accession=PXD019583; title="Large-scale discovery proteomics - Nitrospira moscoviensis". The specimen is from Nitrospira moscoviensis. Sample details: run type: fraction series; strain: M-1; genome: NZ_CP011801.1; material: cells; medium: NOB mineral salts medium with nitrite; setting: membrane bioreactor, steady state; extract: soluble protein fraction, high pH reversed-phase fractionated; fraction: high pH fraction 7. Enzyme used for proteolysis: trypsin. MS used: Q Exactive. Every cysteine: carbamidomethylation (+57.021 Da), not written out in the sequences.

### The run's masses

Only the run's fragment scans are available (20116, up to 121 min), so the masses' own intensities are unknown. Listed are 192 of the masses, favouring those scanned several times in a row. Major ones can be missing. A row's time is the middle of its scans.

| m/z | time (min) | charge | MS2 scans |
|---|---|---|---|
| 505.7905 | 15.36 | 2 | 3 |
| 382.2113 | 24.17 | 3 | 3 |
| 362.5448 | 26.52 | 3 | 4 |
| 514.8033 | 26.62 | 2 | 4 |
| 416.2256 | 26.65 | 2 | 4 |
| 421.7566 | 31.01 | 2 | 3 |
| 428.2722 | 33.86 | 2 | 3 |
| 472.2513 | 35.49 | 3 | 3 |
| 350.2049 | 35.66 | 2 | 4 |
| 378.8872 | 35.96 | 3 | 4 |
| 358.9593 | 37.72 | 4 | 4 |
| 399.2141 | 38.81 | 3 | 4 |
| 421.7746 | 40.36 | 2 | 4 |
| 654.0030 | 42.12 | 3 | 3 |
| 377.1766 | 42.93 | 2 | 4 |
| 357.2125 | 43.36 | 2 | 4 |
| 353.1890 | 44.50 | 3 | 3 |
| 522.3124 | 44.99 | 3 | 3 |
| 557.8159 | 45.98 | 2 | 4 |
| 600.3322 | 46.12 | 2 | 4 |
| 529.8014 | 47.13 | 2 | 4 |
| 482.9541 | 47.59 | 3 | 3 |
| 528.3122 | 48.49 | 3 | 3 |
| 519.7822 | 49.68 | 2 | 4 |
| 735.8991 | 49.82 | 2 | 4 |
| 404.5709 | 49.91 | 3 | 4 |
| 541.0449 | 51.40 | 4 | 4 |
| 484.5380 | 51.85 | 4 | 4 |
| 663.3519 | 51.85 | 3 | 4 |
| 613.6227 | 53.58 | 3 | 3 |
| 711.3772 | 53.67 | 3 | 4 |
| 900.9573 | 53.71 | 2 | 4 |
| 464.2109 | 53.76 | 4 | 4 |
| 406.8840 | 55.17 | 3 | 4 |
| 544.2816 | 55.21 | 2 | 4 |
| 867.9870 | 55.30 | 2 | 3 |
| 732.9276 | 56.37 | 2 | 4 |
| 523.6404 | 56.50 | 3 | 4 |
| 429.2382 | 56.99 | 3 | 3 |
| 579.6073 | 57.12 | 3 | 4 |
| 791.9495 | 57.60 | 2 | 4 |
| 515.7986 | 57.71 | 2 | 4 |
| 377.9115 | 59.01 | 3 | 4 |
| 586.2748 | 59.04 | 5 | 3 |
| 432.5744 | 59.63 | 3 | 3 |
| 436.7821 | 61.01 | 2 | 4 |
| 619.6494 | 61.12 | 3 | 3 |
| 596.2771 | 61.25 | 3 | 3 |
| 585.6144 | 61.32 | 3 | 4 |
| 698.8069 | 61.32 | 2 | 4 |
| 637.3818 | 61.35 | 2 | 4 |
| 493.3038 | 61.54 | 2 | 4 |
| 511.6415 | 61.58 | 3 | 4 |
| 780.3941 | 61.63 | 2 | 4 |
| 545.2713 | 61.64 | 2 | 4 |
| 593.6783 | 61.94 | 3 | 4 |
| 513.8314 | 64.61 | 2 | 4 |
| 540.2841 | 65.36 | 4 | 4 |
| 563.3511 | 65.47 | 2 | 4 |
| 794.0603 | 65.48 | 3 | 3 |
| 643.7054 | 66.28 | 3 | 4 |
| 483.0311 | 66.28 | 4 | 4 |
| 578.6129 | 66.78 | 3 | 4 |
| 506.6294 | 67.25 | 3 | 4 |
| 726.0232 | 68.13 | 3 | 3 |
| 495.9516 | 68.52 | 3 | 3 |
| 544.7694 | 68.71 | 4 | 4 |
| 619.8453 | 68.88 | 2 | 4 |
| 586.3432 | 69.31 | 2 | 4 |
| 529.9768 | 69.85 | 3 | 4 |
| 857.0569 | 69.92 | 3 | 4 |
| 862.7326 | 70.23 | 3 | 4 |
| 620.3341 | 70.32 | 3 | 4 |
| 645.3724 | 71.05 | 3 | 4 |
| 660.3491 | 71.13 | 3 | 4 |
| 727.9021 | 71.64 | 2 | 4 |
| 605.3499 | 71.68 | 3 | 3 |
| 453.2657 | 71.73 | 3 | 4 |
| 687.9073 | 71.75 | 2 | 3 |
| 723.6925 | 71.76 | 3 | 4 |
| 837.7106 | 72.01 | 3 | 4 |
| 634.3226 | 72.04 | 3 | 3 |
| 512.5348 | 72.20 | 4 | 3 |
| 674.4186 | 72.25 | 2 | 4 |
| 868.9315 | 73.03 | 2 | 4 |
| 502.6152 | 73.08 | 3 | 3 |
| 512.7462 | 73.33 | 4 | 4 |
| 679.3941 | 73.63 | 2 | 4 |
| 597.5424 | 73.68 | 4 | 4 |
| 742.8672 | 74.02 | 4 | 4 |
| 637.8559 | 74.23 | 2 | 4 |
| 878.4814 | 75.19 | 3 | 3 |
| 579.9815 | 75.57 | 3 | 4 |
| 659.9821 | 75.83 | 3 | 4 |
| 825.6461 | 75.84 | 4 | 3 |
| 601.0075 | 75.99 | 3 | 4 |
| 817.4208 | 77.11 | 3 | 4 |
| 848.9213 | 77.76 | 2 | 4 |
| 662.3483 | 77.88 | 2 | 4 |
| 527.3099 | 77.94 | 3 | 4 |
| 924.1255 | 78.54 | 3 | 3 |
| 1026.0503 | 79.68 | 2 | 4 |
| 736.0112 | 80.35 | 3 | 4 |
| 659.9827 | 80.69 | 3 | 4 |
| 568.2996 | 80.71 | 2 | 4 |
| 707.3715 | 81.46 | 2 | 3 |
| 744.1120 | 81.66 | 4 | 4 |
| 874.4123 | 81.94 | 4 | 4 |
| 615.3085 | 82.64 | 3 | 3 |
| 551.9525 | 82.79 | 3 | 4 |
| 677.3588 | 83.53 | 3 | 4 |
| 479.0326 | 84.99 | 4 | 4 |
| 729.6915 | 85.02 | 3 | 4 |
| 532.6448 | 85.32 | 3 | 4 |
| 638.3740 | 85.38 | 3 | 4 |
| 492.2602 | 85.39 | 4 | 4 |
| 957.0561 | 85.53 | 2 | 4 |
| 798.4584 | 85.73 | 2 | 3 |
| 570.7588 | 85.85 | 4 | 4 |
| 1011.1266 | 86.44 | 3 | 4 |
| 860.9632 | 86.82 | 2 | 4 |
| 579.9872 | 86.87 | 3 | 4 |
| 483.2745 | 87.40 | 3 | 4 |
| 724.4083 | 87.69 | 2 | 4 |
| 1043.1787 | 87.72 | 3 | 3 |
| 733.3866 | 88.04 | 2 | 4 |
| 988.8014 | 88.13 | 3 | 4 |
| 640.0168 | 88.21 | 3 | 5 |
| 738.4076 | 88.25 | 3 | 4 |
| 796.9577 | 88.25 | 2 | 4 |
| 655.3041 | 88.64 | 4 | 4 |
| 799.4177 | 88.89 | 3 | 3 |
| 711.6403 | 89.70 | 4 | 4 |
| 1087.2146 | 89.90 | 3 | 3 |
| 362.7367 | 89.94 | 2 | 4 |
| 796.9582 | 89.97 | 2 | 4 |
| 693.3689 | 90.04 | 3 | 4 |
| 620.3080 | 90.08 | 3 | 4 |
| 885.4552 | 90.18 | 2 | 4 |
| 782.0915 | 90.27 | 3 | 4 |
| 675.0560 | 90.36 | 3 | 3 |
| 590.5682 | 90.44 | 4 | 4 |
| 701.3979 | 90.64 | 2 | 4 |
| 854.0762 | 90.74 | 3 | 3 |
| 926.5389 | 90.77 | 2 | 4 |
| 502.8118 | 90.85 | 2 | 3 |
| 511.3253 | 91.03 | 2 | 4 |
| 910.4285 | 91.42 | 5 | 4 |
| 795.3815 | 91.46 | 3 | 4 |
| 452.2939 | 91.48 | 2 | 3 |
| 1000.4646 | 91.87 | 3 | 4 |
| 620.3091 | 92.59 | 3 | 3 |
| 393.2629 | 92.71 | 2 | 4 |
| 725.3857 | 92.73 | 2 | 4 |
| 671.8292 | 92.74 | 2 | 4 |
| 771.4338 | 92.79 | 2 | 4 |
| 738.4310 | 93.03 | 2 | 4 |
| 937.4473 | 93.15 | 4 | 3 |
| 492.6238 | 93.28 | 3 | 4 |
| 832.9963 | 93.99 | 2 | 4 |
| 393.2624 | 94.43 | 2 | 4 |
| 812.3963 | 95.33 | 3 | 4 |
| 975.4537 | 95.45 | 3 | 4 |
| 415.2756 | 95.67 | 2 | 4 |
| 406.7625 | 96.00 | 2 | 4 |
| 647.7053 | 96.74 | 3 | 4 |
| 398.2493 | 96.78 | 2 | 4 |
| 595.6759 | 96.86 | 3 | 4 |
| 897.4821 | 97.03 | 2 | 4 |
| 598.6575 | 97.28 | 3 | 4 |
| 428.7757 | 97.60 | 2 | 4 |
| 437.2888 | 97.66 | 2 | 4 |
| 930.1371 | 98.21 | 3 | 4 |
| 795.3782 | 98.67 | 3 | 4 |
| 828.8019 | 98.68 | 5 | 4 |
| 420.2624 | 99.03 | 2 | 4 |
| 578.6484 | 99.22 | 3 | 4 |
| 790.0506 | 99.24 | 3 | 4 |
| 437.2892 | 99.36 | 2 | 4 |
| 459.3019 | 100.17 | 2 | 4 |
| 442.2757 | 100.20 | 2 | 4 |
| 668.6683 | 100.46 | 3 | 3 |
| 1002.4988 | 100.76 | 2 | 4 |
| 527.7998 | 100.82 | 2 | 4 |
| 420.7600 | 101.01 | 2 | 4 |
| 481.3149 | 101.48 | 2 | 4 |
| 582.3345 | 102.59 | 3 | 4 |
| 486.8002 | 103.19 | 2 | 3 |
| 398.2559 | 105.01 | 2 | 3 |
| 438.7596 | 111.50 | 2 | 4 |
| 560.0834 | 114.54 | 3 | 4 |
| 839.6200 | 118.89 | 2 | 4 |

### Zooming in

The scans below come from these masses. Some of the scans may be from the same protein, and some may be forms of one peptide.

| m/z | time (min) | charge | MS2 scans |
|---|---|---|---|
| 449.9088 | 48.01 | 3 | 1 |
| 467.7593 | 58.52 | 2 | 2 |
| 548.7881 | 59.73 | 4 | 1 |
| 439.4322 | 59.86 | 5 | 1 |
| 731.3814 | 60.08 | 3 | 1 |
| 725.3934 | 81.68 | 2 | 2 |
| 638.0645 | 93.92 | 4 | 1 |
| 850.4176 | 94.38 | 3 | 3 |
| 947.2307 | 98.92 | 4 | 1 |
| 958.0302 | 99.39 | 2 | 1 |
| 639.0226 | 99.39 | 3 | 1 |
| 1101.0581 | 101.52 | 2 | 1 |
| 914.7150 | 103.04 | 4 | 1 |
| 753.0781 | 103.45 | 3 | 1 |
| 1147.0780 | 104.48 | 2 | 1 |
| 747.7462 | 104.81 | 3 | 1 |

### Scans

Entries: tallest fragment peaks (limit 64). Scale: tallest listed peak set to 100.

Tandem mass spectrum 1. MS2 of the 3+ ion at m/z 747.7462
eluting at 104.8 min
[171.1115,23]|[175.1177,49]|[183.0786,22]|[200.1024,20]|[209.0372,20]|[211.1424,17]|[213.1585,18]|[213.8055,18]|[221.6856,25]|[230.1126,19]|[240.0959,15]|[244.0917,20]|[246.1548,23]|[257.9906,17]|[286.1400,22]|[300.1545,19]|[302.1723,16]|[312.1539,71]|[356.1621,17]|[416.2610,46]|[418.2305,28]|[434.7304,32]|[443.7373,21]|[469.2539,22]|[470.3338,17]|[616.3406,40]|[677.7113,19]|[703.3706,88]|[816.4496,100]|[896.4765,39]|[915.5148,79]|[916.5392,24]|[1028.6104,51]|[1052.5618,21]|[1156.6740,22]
Matched peaks: [(816.4496, "y8"), (703.3706, "y7"), (915.5148, "y9"), (1028.6104, "y10"), (175.1177, "y1"), (416.2610, "y4"), (616.3406, "y6"), (246.1548, "y2"), (171.1115, "GL internal"), (1156.6740, "y11"), (469.2539, "b4-17"), (200.1024, "QA internal"), (230.1126, "TQ internal"), (300.1545, "LDA internal"), (213.1585, "LV internal"), (356.1621, "b3-17")]
Top candidate: QMLLDALTQAQLVLSAEGLAR (confidence 90%)

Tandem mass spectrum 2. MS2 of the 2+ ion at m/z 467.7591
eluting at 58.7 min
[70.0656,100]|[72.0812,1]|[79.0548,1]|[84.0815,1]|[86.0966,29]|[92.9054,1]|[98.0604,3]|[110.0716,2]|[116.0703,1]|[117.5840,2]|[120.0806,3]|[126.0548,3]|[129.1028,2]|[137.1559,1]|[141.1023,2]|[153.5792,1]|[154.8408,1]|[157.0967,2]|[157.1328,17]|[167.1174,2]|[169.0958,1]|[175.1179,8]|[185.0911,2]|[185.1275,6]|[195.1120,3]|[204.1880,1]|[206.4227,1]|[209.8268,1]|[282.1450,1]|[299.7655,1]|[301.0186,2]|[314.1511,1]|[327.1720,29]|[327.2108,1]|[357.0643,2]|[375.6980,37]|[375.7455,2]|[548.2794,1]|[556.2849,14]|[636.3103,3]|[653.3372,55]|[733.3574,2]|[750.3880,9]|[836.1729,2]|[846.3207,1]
Matched peaks: [(70.0656, "immonium P"), (653.3372, "y5"), (375.6980, "y6^2+"), (86.0966, "immonium L/I"), (327.1720, "y5^2+"), (157.1328, "a2"), (556.2849, "y4"), (750.3880, "y6"), (175.1179, "y1"), (185.1275, "b2"), (195.1120, "PP internal"), (120.0806, "immonium F"), (636.3103, "y5-17"), (141.1023, "AP-28 internal"), (185.0911, "PS internal"), (157.0967, "PS-28 internal"), (167.1174, "b2-18"), (733.3574, "y6-17"), (169.0958, "AP internal"), (282.1450, "PPS internal")]
Top candidate: LAPPSFFR (confidence 99%)

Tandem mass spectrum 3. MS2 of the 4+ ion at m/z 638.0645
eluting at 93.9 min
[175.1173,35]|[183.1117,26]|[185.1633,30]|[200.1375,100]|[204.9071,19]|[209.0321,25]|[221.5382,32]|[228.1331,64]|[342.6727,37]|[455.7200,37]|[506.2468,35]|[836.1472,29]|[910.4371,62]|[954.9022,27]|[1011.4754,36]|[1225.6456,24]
Matched peaks: [(200.1375, "a2"), (228.1331, "b2"), (910.4371, "y8"), (455.7200, "y8^2+"), (342.6727, "y6^2+"), (1011.4754, "y9"), (175.1173, "y1"), (506.2468, "y9^2+")]
Top candidate: NIWIPSMYGTYVITPEHLSGDR (confidence 60%)

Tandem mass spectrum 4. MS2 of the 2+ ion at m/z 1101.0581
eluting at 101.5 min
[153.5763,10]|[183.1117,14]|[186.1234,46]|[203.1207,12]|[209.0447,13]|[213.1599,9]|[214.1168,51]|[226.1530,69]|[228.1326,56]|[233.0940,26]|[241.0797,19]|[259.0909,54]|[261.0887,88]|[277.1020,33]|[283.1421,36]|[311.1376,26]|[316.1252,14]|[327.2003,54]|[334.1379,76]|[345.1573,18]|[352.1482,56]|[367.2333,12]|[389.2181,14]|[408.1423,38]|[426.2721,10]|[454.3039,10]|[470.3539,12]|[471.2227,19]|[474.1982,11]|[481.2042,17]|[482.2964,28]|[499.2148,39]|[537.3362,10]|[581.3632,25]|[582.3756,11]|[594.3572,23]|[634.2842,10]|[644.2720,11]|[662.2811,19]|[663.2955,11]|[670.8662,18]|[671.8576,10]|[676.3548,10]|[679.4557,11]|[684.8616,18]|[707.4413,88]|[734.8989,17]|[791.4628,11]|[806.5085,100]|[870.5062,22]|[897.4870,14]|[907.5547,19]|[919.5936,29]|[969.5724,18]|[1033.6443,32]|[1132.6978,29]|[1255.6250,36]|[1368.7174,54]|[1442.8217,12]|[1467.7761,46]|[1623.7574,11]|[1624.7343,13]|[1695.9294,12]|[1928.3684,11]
Matched peaks: [(334.1379, "b3-18"), (352.1482, "b3"), (1368.7174, "b12"), (327.2003, "VIN internal"), (259.0909, "y2-18"), (1467.7761, "b13"), (499.2148, "b4"), (408.1423, "y3"), (1255.6250, "b11"), (277.1020, "y2"), (482.2964, "PLTGL internal"), (581.3632, "PLTGLV internal"), (594.3572, "PKPLTG internal"), (662.2811, "b5"), (471.2227, "a4"), (345.1573, "NVM internal"), (684.8616, "b12^2+"), (481.2042, "b4-18"), (389.2181, "YPK internal"), (897.4870, "b16^2+"), (644.2720, "b5-18"), (474.1982, "YFY internal"), (537.3362, "PKPLT internal"), (676.3548, "b12-17^2+"), (634.2842, "a5"), (426.2721, "VINV internal")]
Top candidate: STYFYPKPLTGLVINVMEE (confidence 90%)

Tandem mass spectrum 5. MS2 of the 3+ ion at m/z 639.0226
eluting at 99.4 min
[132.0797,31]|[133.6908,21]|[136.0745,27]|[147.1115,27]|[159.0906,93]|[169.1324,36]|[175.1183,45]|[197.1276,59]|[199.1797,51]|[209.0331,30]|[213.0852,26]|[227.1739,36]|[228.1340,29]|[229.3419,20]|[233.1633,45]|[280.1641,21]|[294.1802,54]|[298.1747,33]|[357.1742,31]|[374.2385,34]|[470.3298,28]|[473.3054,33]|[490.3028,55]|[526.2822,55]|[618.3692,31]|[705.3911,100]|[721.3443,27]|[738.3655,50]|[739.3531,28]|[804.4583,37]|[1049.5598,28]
Matched peaks: [(705.3911, "y7"), (197.1276, "y3^2+"), (526.2822, "PVTID internal"), (490.3028, "y4"), (294.1802, "y2"), (233.1633, "a2"), (804.4583, "y8"), (298.1747, "PVT internal"), (147.1115, "y1"), (280.1641, "PVT-18 internal")]
Top candidate: FLPVTIDPDIVSGAPVFK (confidence 90%)

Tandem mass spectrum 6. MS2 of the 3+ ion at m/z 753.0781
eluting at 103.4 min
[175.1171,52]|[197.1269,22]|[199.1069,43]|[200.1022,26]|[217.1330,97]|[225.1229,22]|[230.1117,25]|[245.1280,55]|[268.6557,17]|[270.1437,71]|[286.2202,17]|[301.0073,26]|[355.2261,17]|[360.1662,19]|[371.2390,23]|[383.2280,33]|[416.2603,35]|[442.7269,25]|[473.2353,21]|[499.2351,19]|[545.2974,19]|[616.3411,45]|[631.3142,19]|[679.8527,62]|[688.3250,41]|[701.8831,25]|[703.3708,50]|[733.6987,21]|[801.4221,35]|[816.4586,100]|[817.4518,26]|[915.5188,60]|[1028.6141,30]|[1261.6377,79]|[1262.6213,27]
Compared with scan 1, this peptide measures about 16.00 Da heavier. The peaks in common include that scan's y1, y4, y6, y7, y8, y9 and y10.
Matched peaks: [(816.4586, "y8"), (915.5188, "y9"), (175.1171, "y1"), (703.3708, "y7"), (616.3411, "y6"), (688.3250, "b6"), (416.2603, "y4"), (801.4221, "b7"), (1028.6141, "y10"), (545.2974, "y5")]
Top candidate: QM[Oxidation]LLDALTQAQLVLSAEGLAR (confidence 99%)

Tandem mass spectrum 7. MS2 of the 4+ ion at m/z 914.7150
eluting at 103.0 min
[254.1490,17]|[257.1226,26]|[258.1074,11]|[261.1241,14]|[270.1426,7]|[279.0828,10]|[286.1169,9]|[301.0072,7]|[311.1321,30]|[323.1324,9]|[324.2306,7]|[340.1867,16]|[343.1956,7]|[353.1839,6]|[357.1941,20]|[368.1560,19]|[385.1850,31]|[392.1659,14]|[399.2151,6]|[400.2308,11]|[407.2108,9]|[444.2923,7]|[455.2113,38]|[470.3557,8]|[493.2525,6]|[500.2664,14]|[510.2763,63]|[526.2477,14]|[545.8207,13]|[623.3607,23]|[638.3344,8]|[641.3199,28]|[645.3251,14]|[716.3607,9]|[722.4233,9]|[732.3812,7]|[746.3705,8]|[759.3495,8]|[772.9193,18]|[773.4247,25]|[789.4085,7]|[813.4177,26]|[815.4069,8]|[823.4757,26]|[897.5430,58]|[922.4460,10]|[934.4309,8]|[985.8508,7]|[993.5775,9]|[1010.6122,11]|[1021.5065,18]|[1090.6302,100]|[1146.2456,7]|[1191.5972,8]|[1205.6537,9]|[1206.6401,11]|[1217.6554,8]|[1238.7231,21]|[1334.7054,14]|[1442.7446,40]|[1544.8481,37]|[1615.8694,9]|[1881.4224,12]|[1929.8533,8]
Matched peaks: [(1090.6302, "y10"), (510.2763, "y4"), (455.2113, "PLED internal"), (1544.8481, "y14"), (311.1321, "b3-18"), (823.4757, "y7"), (257.1226, "QAG internal"), (773.4247, "y14^2+ isotope"), (623.3607, "y5"), (368.1560, "b4-18"), (772.9193, "y14^2+"), (340.1867, "PLE internal"), (1334.7054, "y12"), (392.1659, "LM[Oxidation]M internal"), (545.8207, "y10^2+"), (258.1074, "b2"), (1615.8694, "y15"), (1205.6537, "y11"), (993.5775, "y9"), (722.4233, "y6"), (759.3495, "b15-17^2+"), (815.4069, "b16-18^2+"), (493.2525, "y4-17")]
Top candidate: EQAGQPAGLHPYDAVLM[Oxidation]MLAPLEDPGLTVLPTHR as its M+2 isotope (confidence 45%); else EQAGQPAGLHPYDAVLMM[Oxidation]LAPLEDPGLTVLPTHR as its M+2 isotope (confidence 40%)

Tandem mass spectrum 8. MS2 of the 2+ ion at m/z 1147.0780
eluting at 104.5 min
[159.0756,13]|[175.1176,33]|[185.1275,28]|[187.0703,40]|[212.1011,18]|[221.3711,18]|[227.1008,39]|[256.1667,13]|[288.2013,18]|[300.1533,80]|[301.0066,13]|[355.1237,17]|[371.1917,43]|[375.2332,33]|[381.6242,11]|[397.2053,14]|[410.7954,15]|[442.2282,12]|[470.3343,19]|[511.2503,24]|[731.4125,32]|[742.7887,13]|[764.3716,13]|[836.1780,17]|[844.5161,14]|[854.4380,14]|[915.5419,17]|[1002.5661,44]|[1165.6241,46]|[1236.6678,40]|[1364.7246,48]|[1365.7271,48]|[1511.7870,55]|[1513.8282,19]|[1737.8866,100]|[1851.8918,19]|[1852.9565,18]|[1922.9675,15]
Matched peaks: [(1737.8866, "y16"), (300.1533, "b3"), (1511.7870, "y14"), (1365.7271, "y13 isotope"), (1364.7246, "y13"), (1165.6241, "y10"), (1002.5661, "y9"), (371.1917, "b4"), (1236.6678, "y11"), (187.0703, "b2"), (227.1008, "PE internal"), (175.1176, "y1"), (375.2332, "y3"), (731.4125, "y6"), (185.1275, "AL internal"), (288.2013, "y2"), (212.1011, "NP internal"), (915.5419, "y8"), (1922.9675, "y18"), (159.0756, "a2"), (442.2282, "b5")]
Top candidate: DALAANPEFGAAYSALGWISLR (confidence 99%)

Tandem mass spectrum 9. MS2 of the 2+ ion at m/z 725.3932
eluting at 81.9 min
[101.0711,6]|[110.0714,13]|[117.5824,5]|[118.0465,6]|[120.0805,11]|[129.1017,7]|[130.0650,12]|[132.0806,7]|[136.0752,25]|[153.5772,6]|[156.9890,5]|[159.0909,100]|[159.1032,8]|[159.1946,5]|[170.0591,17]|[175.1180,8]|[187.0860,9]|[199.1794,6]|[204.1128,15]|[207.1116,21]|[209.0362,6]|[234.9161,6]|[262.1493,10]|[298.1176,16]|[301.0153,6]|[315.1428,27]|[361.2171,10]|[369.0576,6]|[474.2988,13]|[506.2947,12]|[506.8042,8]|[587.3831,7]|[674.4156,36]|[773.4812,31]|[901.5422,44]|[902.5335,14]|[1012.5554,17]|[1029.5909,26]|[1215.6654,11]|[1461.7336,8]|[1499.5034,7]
Matched peaks: [(159.0909, "immonium W"), (901.5422, "y8"), (674.4156, "y6"), (773.4812, "y7"), (315.1428, "WQ internal"), (1029.5909, "y9"), (136.0752, "immonium Y"), (207.1116, "a2"), (474.2988, "y4"), (506.2947, "y9-18^2+"), (1215.6654, "y10"), (361.2171, "y3"), (262.1493, "y2"), (175.1180, "y1"), (587.3831, "y5"), (101.0711, "immonium Q")]
Top candidate: AYWQQVSLLVSR (confidence 99%)

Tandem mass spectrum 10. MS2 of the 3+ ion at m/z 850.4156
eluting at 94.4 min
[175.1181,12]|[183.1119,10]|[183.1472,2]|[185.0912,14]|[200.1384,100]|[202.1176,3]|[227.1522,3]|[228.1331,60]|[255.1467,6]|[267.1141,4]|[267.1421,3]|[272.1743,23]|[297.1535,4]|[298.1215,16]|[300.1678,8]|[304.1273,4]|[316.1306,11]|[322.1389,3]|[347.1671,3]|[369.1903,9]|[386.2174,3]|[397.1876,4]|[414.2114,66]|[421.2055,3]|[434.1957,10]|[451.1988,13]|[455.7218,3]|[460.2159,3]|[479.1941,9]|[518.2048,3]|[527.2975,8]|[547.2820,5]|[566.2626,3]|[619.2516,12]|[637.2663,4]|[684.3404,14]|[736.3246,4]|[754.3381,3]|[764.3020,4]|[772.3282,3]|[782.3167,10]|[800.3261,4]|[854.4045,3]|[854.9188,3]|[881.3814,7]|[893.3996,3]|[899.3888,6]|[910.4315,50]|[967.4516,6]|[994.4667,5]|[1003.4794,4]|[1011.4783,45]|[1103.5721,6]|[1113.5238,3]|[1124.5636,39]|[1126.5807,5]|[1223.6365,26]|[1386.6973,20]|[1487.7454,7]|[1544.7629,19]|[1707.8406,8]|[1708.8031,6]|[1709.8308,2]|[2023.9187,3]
Matched peaks: [(200.1384, "a2"), (414.2114, "b3"), (228.1331, "b2"), (910.4315, "y8"), (1011.4783, "y9"), (1124.5636, "y10"), (1223.6365, "y11"), (272.1743, "IW-28 internal"), (1386.6973, "y12"), (1544.7629, "y14"), (298.1215, "PSM-18 internal"), (684.3404, "y6"), (185.0912, "PS internal"), (175.1181, "y1"), (316.1306, "PSM internal"), (434.1957, "y4"), (479.1941, "PSMY internal"), (300.1678, "IW internal"), (1707.8406, "y15"), (527.2975, "b4"), (1487.7454, "y13"), (994.4667, "y9-17"), (547.2820, "y5"), (637.2663, "PSMYGT internal"), (397.1876, "b3-17"), (304.1273, "YGT-18 internal"), (455.7218, "y8^2+"), (322.1389, "YGT internal"), (893.3996, "y8-17"), (347.1671, "y3"), (421.2055, "GTYV internal"), (386.2174, "a3")]
Top candidate: NIWIPSMYGTYVITPEHLSGDR (confidence 99%)

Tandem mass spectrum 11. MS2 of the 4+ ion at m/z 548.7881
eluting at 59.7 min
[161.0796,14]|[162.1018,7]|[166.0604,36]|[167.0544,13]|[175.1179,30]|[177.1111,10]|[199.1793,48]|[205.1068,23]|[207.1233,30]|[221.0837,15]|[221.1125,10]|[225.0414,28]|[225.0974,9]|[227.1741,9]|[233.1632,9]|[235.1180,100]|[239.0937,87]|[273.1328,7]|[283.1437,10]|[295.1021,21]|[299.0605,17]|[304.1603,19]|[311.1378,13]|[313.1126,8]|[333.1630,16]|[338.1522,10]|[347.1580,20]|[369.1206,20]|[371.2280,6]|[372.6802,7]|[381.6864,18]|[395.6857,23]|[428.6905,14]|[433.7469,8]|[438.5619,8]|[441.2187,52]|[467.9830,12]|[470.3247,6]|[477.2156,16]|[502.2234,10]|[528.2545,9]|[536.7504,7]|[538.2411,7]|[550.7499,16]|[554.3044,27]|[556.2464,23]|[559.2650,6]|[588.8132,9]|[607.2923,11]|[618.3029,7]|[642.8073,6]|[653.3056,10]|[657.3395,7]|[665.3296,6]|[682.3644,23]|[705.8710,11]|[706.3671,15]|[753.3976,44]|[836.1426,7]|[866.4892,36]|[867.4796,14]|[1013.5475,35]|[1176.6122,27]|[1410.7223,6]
Matched peaks: [(441.2187, "y3"), (199.1793, "a2"), (753.3976, "y6"), (866.4892, "y7"), (1013.5475, "y8"), (175.1179, "y1"), (554.3044, "y4"), (1176.6122, "y9"), (556.2464, "PHSAY internal"), (682.3644, "y5"), (304.1603, "y2"), (706.3671, "y11^2+ isotope"), (467.9830, "y15^4+"), (705.8710, "y11^2+"), (653.3056, "PHSAYP internal"), (221.1125, "y3^2+"), (227.1741, "b2"), (588.8132, "y9^2+"), (438.5619, "y10^3+"), (433.7469, "y7^2+"), (657.3395, "y10^2+"), (1410.7223, "y11"), (665.3296, "y5-17")]
Top candidate: LLPHSAYPHYFLAQIHER (confidence 99%)

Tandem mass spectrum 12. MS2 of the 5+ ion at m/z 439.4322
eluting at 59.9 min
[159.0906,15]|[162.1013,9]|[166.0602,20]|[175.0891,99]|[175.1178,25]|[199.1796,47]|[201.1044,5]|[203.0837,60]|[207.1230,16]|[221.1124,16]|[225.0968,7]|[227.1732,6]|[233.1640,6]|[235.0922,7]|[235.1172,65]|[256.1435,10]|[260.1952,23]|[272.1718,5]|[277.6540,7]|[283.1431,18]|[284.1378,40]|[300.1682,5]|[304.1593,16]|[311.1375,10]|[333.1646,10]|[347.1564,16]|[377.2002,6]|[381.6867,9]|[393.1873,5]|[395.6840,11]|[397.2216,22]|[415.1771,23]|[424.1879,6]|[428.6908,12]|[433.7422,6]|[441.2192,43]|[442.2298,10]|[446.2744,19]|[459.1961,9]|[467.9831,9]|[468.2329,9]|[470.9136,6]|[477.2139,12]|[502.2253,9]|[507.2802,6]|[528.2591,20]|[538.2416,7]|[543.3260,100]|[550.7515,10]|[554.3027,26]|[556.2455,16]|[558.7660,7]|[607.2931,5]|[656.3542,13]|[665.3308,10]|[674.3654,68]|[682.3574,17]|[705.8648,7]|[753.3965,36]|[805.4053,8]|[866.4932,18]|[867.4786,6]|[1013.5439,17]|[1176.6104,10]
Matched peaks: [(199.1796, "a2"), (441.2192, "y3"), (753.3965, "y6"), (554.3027, "y4"), (175.1178, "y1"), (1013.5439, "y8"), (682.3574, "y5"), (304.1593, "y2"), (556.2455, "PHSAY internal"), (221.1124, "y3^2+"), (1176.6104, "y9"), (333.1646, "y5-17^2+"), (665.3308, "y5-17"), (459.1961, "HSAY internal"), (705.8648, "y11^2+"), (277.6540, "y4^2+"), (227.1732, "b2"), (507.2802, "y8^2+"), (433.7422, "y7^2+"), (377.2002, "y6^2+"), (424.1879, "y3-17"), (470.9136, "y11^3+"), (393.1873, "PHSA internal")]
Top candidate: LLPHSAYPHYFLAQIHER as its M+1 isotope (confidence 99%)

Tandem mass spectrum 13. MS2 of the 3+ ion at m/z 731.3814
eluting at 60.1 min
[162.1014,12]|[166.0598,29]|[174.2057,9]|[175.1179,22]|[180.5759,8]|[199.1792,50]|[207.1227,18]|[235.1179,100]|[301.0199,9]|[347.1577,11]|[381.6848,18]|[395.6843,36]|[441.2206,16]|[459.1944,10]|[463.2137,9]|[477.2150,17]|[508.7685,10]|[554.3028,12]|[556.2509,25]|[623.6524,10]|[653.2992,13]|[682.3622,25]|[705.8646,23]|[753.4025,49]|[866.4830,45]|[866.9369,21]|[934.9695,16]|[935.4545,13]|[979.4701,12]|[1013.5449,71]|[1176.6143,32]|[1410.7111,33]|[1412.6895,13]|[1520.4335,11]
Same neutral mass as scan 11, in a different charge state and at about the same time. Recurring here: that scan's y4, y5, y6, y7, y8, y9, y11 and y11^2+.
Matched peaks: [(235.1179, "PH internal"), (1013.5449, "y8"), (199.1792, "a2"), (753.4025, "y6"), (866.4830, "y7"), (1410.7111, "y11"), (1176.6143, "y9"), (556.2509, "PHSAY internal"), (682.3622, "y5"), (705.8646, "y11^2+"), (175.1179, "y1"), (207.1227, "PH-28 internal"), (441.2206, "y3"), (934.9695, "y15^2+"), (653.2992, "PHSAYP internal"), (554.3028, "y4"), (508.7685, "b9^2+"), (459.1944, "HSAY internal")]
Top candidate: LLPHSAYPHYFLAQIHER (confidence 99%)

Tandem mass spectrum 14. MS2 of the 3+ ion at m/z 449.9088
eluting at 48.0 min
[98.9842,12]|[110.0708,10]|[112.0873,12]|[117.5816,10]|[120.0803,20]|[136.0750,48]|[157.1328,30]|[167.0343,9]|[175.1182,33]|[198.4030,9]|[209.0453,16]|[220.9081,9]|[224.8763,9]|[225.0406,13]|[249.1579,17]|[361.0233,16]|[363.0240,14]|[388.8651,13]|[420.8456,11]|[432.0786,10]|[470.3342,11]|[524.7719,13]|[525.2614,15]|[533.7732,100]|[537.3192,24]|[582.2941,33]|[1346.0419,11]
Against scan 2, this peptide measures about 413.20 Da heavier. Recurring here: scan 2's y1. Shifted by that mass, divided by the ion's charge: scan 2's y5^2+ to 533.7732 (y8^2+ here), y6^2+ to 582.2941 (y9^2+ here).
Matched peaks: [(533.7732, "y8^2+"), (582.2941, "y9^2+"), (175.1182, "y1"), (157.1328, "a2"), (120.0803, "immonium F"), (525.2614, "y8-17^2+"), (524.7719, "y8-18^2+"), (112.0873, "immonium R-17")]
Top candidate: LAPPSFFRQER (confidence 90%)

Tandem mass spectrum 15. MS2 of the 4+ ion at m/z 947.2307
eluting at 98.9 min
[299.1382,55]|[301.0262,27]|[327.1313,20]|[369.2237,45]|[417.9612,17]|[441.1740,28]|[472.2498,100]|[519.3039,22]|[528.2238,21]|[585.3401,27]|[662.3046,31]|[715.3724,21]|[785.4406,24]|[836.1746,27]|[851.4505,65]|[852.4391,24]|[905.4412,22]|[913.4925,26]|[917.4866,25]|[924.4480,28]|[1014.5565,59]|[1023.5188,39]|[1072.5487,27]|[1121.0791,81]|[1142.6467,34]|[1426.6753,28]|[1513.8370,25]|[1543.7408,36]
Matched peaks: [(472.2498, "y4"), (1121.0791, "y20^2+"), (1014.5565, "y9"), (299.1382, "a2"), (1543.7408, "b13"), (1142.6467, "y10"), (1426.6753, "b12-18"), (441.1740, "b3"), (1072.5487, "y19^2+"), (585.3401, "y5"), (913.4925, "y8"), (1513.8370, "y13"), (785.4406, "y7"), (905.4412, "b7-18"), (715.3724, "y19^3+"), (528.2238, "PVSDE internal"), (327.1313, "b2")]
Top candidate: YYNVVFHIGSTYVPVSDETVEELKTQSLLPAER as its M+2 isotope (confidence 90%)

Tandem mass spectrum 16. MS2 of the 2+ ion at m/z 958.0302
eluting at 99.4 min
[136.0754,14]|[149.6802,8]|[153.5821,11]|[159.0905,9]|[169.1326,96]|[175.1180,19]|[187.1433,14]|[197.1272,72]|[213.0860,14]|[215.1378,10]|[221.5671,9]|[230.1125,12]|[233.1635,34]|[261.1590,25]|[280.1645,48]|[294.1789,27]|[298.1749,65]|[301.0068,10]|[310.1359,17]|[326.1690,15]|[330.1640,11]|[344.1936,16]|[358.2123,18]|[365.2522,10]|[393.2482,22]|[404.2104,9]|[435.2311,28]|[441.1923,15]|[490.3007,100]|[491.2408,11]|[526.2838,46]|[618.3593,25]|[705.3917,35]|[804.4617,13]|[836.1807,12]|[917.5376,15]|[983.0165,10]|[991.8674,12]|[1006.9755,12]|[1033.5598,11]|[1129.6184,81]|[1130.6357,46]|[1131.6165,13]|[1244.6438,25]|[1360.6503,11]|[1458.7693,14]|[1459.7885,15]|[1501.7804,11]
Same neutral mass as scan 5, at another charge and at about the same time. The peaks in common include that scan's y2, y4, y7 and y8.
Matched peaks: [(490.3007, "y4"), (1129.6184, "y11"), (298.1749, "PVT internal"), (280.1645, "PVT-18 internal"), (526.2838, "PVTID internal"), (705.3917, "y7"), (233.1635, "a2"), (294.1789, "y2"), (618.3593, "y6"), (261.1590, "b2"), (1244.6438, "y12"), (393.2482, "y3"), (358.2123, "b3"), (344.1936, "PVF internal"), (326.1690, "IDP internal"), (917.5376, "y9"), (1458.7693, "y14"), (804.4617, "y8"), (330.1640, "TID internal")]
Top candidate: FLPVTIDPDIVSGAPVFK (confidence 99%)

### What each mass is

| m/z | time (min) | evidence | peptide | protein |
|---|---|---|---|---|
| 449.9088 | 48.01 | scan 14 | LAPPSFFRQER | Uncharacterized protein (A0A0K2GG02) |
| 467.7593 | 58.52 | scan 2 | LAPPSFFR | Uncharacterized protein (A0A0K2GG02) |
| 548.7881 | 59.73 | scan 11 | LLPHSAYPHYFLAQIHER | Uncharacterized protein (A0A0K2GK44) |
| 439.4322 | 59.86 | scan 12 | LLPHSAYPHYFLAQIHER as its M+1 isotope | Uncharacterized protein (A0A0K2GK44) |
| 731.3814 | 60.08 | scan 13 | LLPHSAYPHYFLAQIHER | Uncharacterized protein (A0A0K2GK44) |
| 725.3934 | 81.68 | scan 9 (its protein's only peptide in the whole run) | AYWQQVSLLVSR | TonB C-terminal domain-containing protein (A0A0K2GJ92) (rests on one peptide) |
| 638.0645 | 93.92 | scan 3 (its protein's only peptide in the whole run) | NIWIPSMYGTYVITPEHLSGDR (uncertain) | Uncharacterized protein (A0A0K2G6M7), if the peptide is right (rests on one peptide) |
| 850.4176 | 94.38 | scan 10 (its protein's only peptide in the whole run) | NIWIPSMYGTYVITPEHLSGDR | Uncharacterized protein (A0A0K2G6M7) (rests on one peptide) |
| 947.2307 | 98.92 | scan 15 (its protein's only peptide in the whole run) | YYNVVFHIGSTYVPVSDETVEELKTQSLLPAER as its M+2 isotope | Uncharacterized protein (A0A0K2GJV9) (rests on one peptide) |
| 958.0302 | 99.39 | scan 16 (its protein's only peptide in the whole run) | FLPVTIDPDIVSGAPVFK | DUF433 domain-containing protein (A0A0K2GGN7) (rests on one peptide) |
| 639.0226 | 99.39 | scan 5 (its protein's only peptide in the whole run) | FLPVTIDPDIVSGAPVFK | DUF433 domain-containing protein (A0A0K2GGN7) (rests on one peptide) |
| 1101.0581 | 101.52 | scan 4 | STYFYPKPLTGLVINVMEE | DUF1015 domain-containing protein (A0A0K2GH05) |
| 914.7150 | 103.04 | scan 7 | EQAGQPAGLHPYDAVLM[Oxidation]MLAPLEDPGLTVLPTHR as its M+2 isotope (site uncertain) | DUF1015 domain-containing protein (A0A0K2GH05) |
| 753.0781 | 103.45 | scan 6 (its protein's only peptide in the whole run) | QM[Oxidation]LLDALTQAQLVLSAEGLAR | Uncharacterized protein (A0A0K2GCE6) (rests on one peptide) |
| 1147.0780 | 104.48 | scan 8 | DALAANPEFGAAYSALGWISLR | Uncharacterized protein (A0A0K2GK44) |
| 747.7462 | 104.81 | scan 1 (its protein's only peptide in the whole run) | QMLLDALTQAQLVLSAEGLAR | Uncharacterized protein (A0A0K2GCE6) (rests on one peptide) |

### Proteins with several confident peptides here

- Scans 2 and 14: 2 peptides of Uncharacterized protein (NITMOv2_3138, A0A0K2GG02). These scans cover residues 73-83 of its 220 residues.
- Scans 4 and 7: 2 peptides of DUF1015 domain-containing protein (NITMOv2_3738, A0A0K2GH05). These scans cover residues 236-269 and 422-440 of its 440 residues.
- Scans 8, 11, 12 and 13: 2 peptides of Uncharacterized protein (NITMOv2_4861, A0A0K2GK44). These scans cover residues 125-142 and 257-278 of its 351 residues.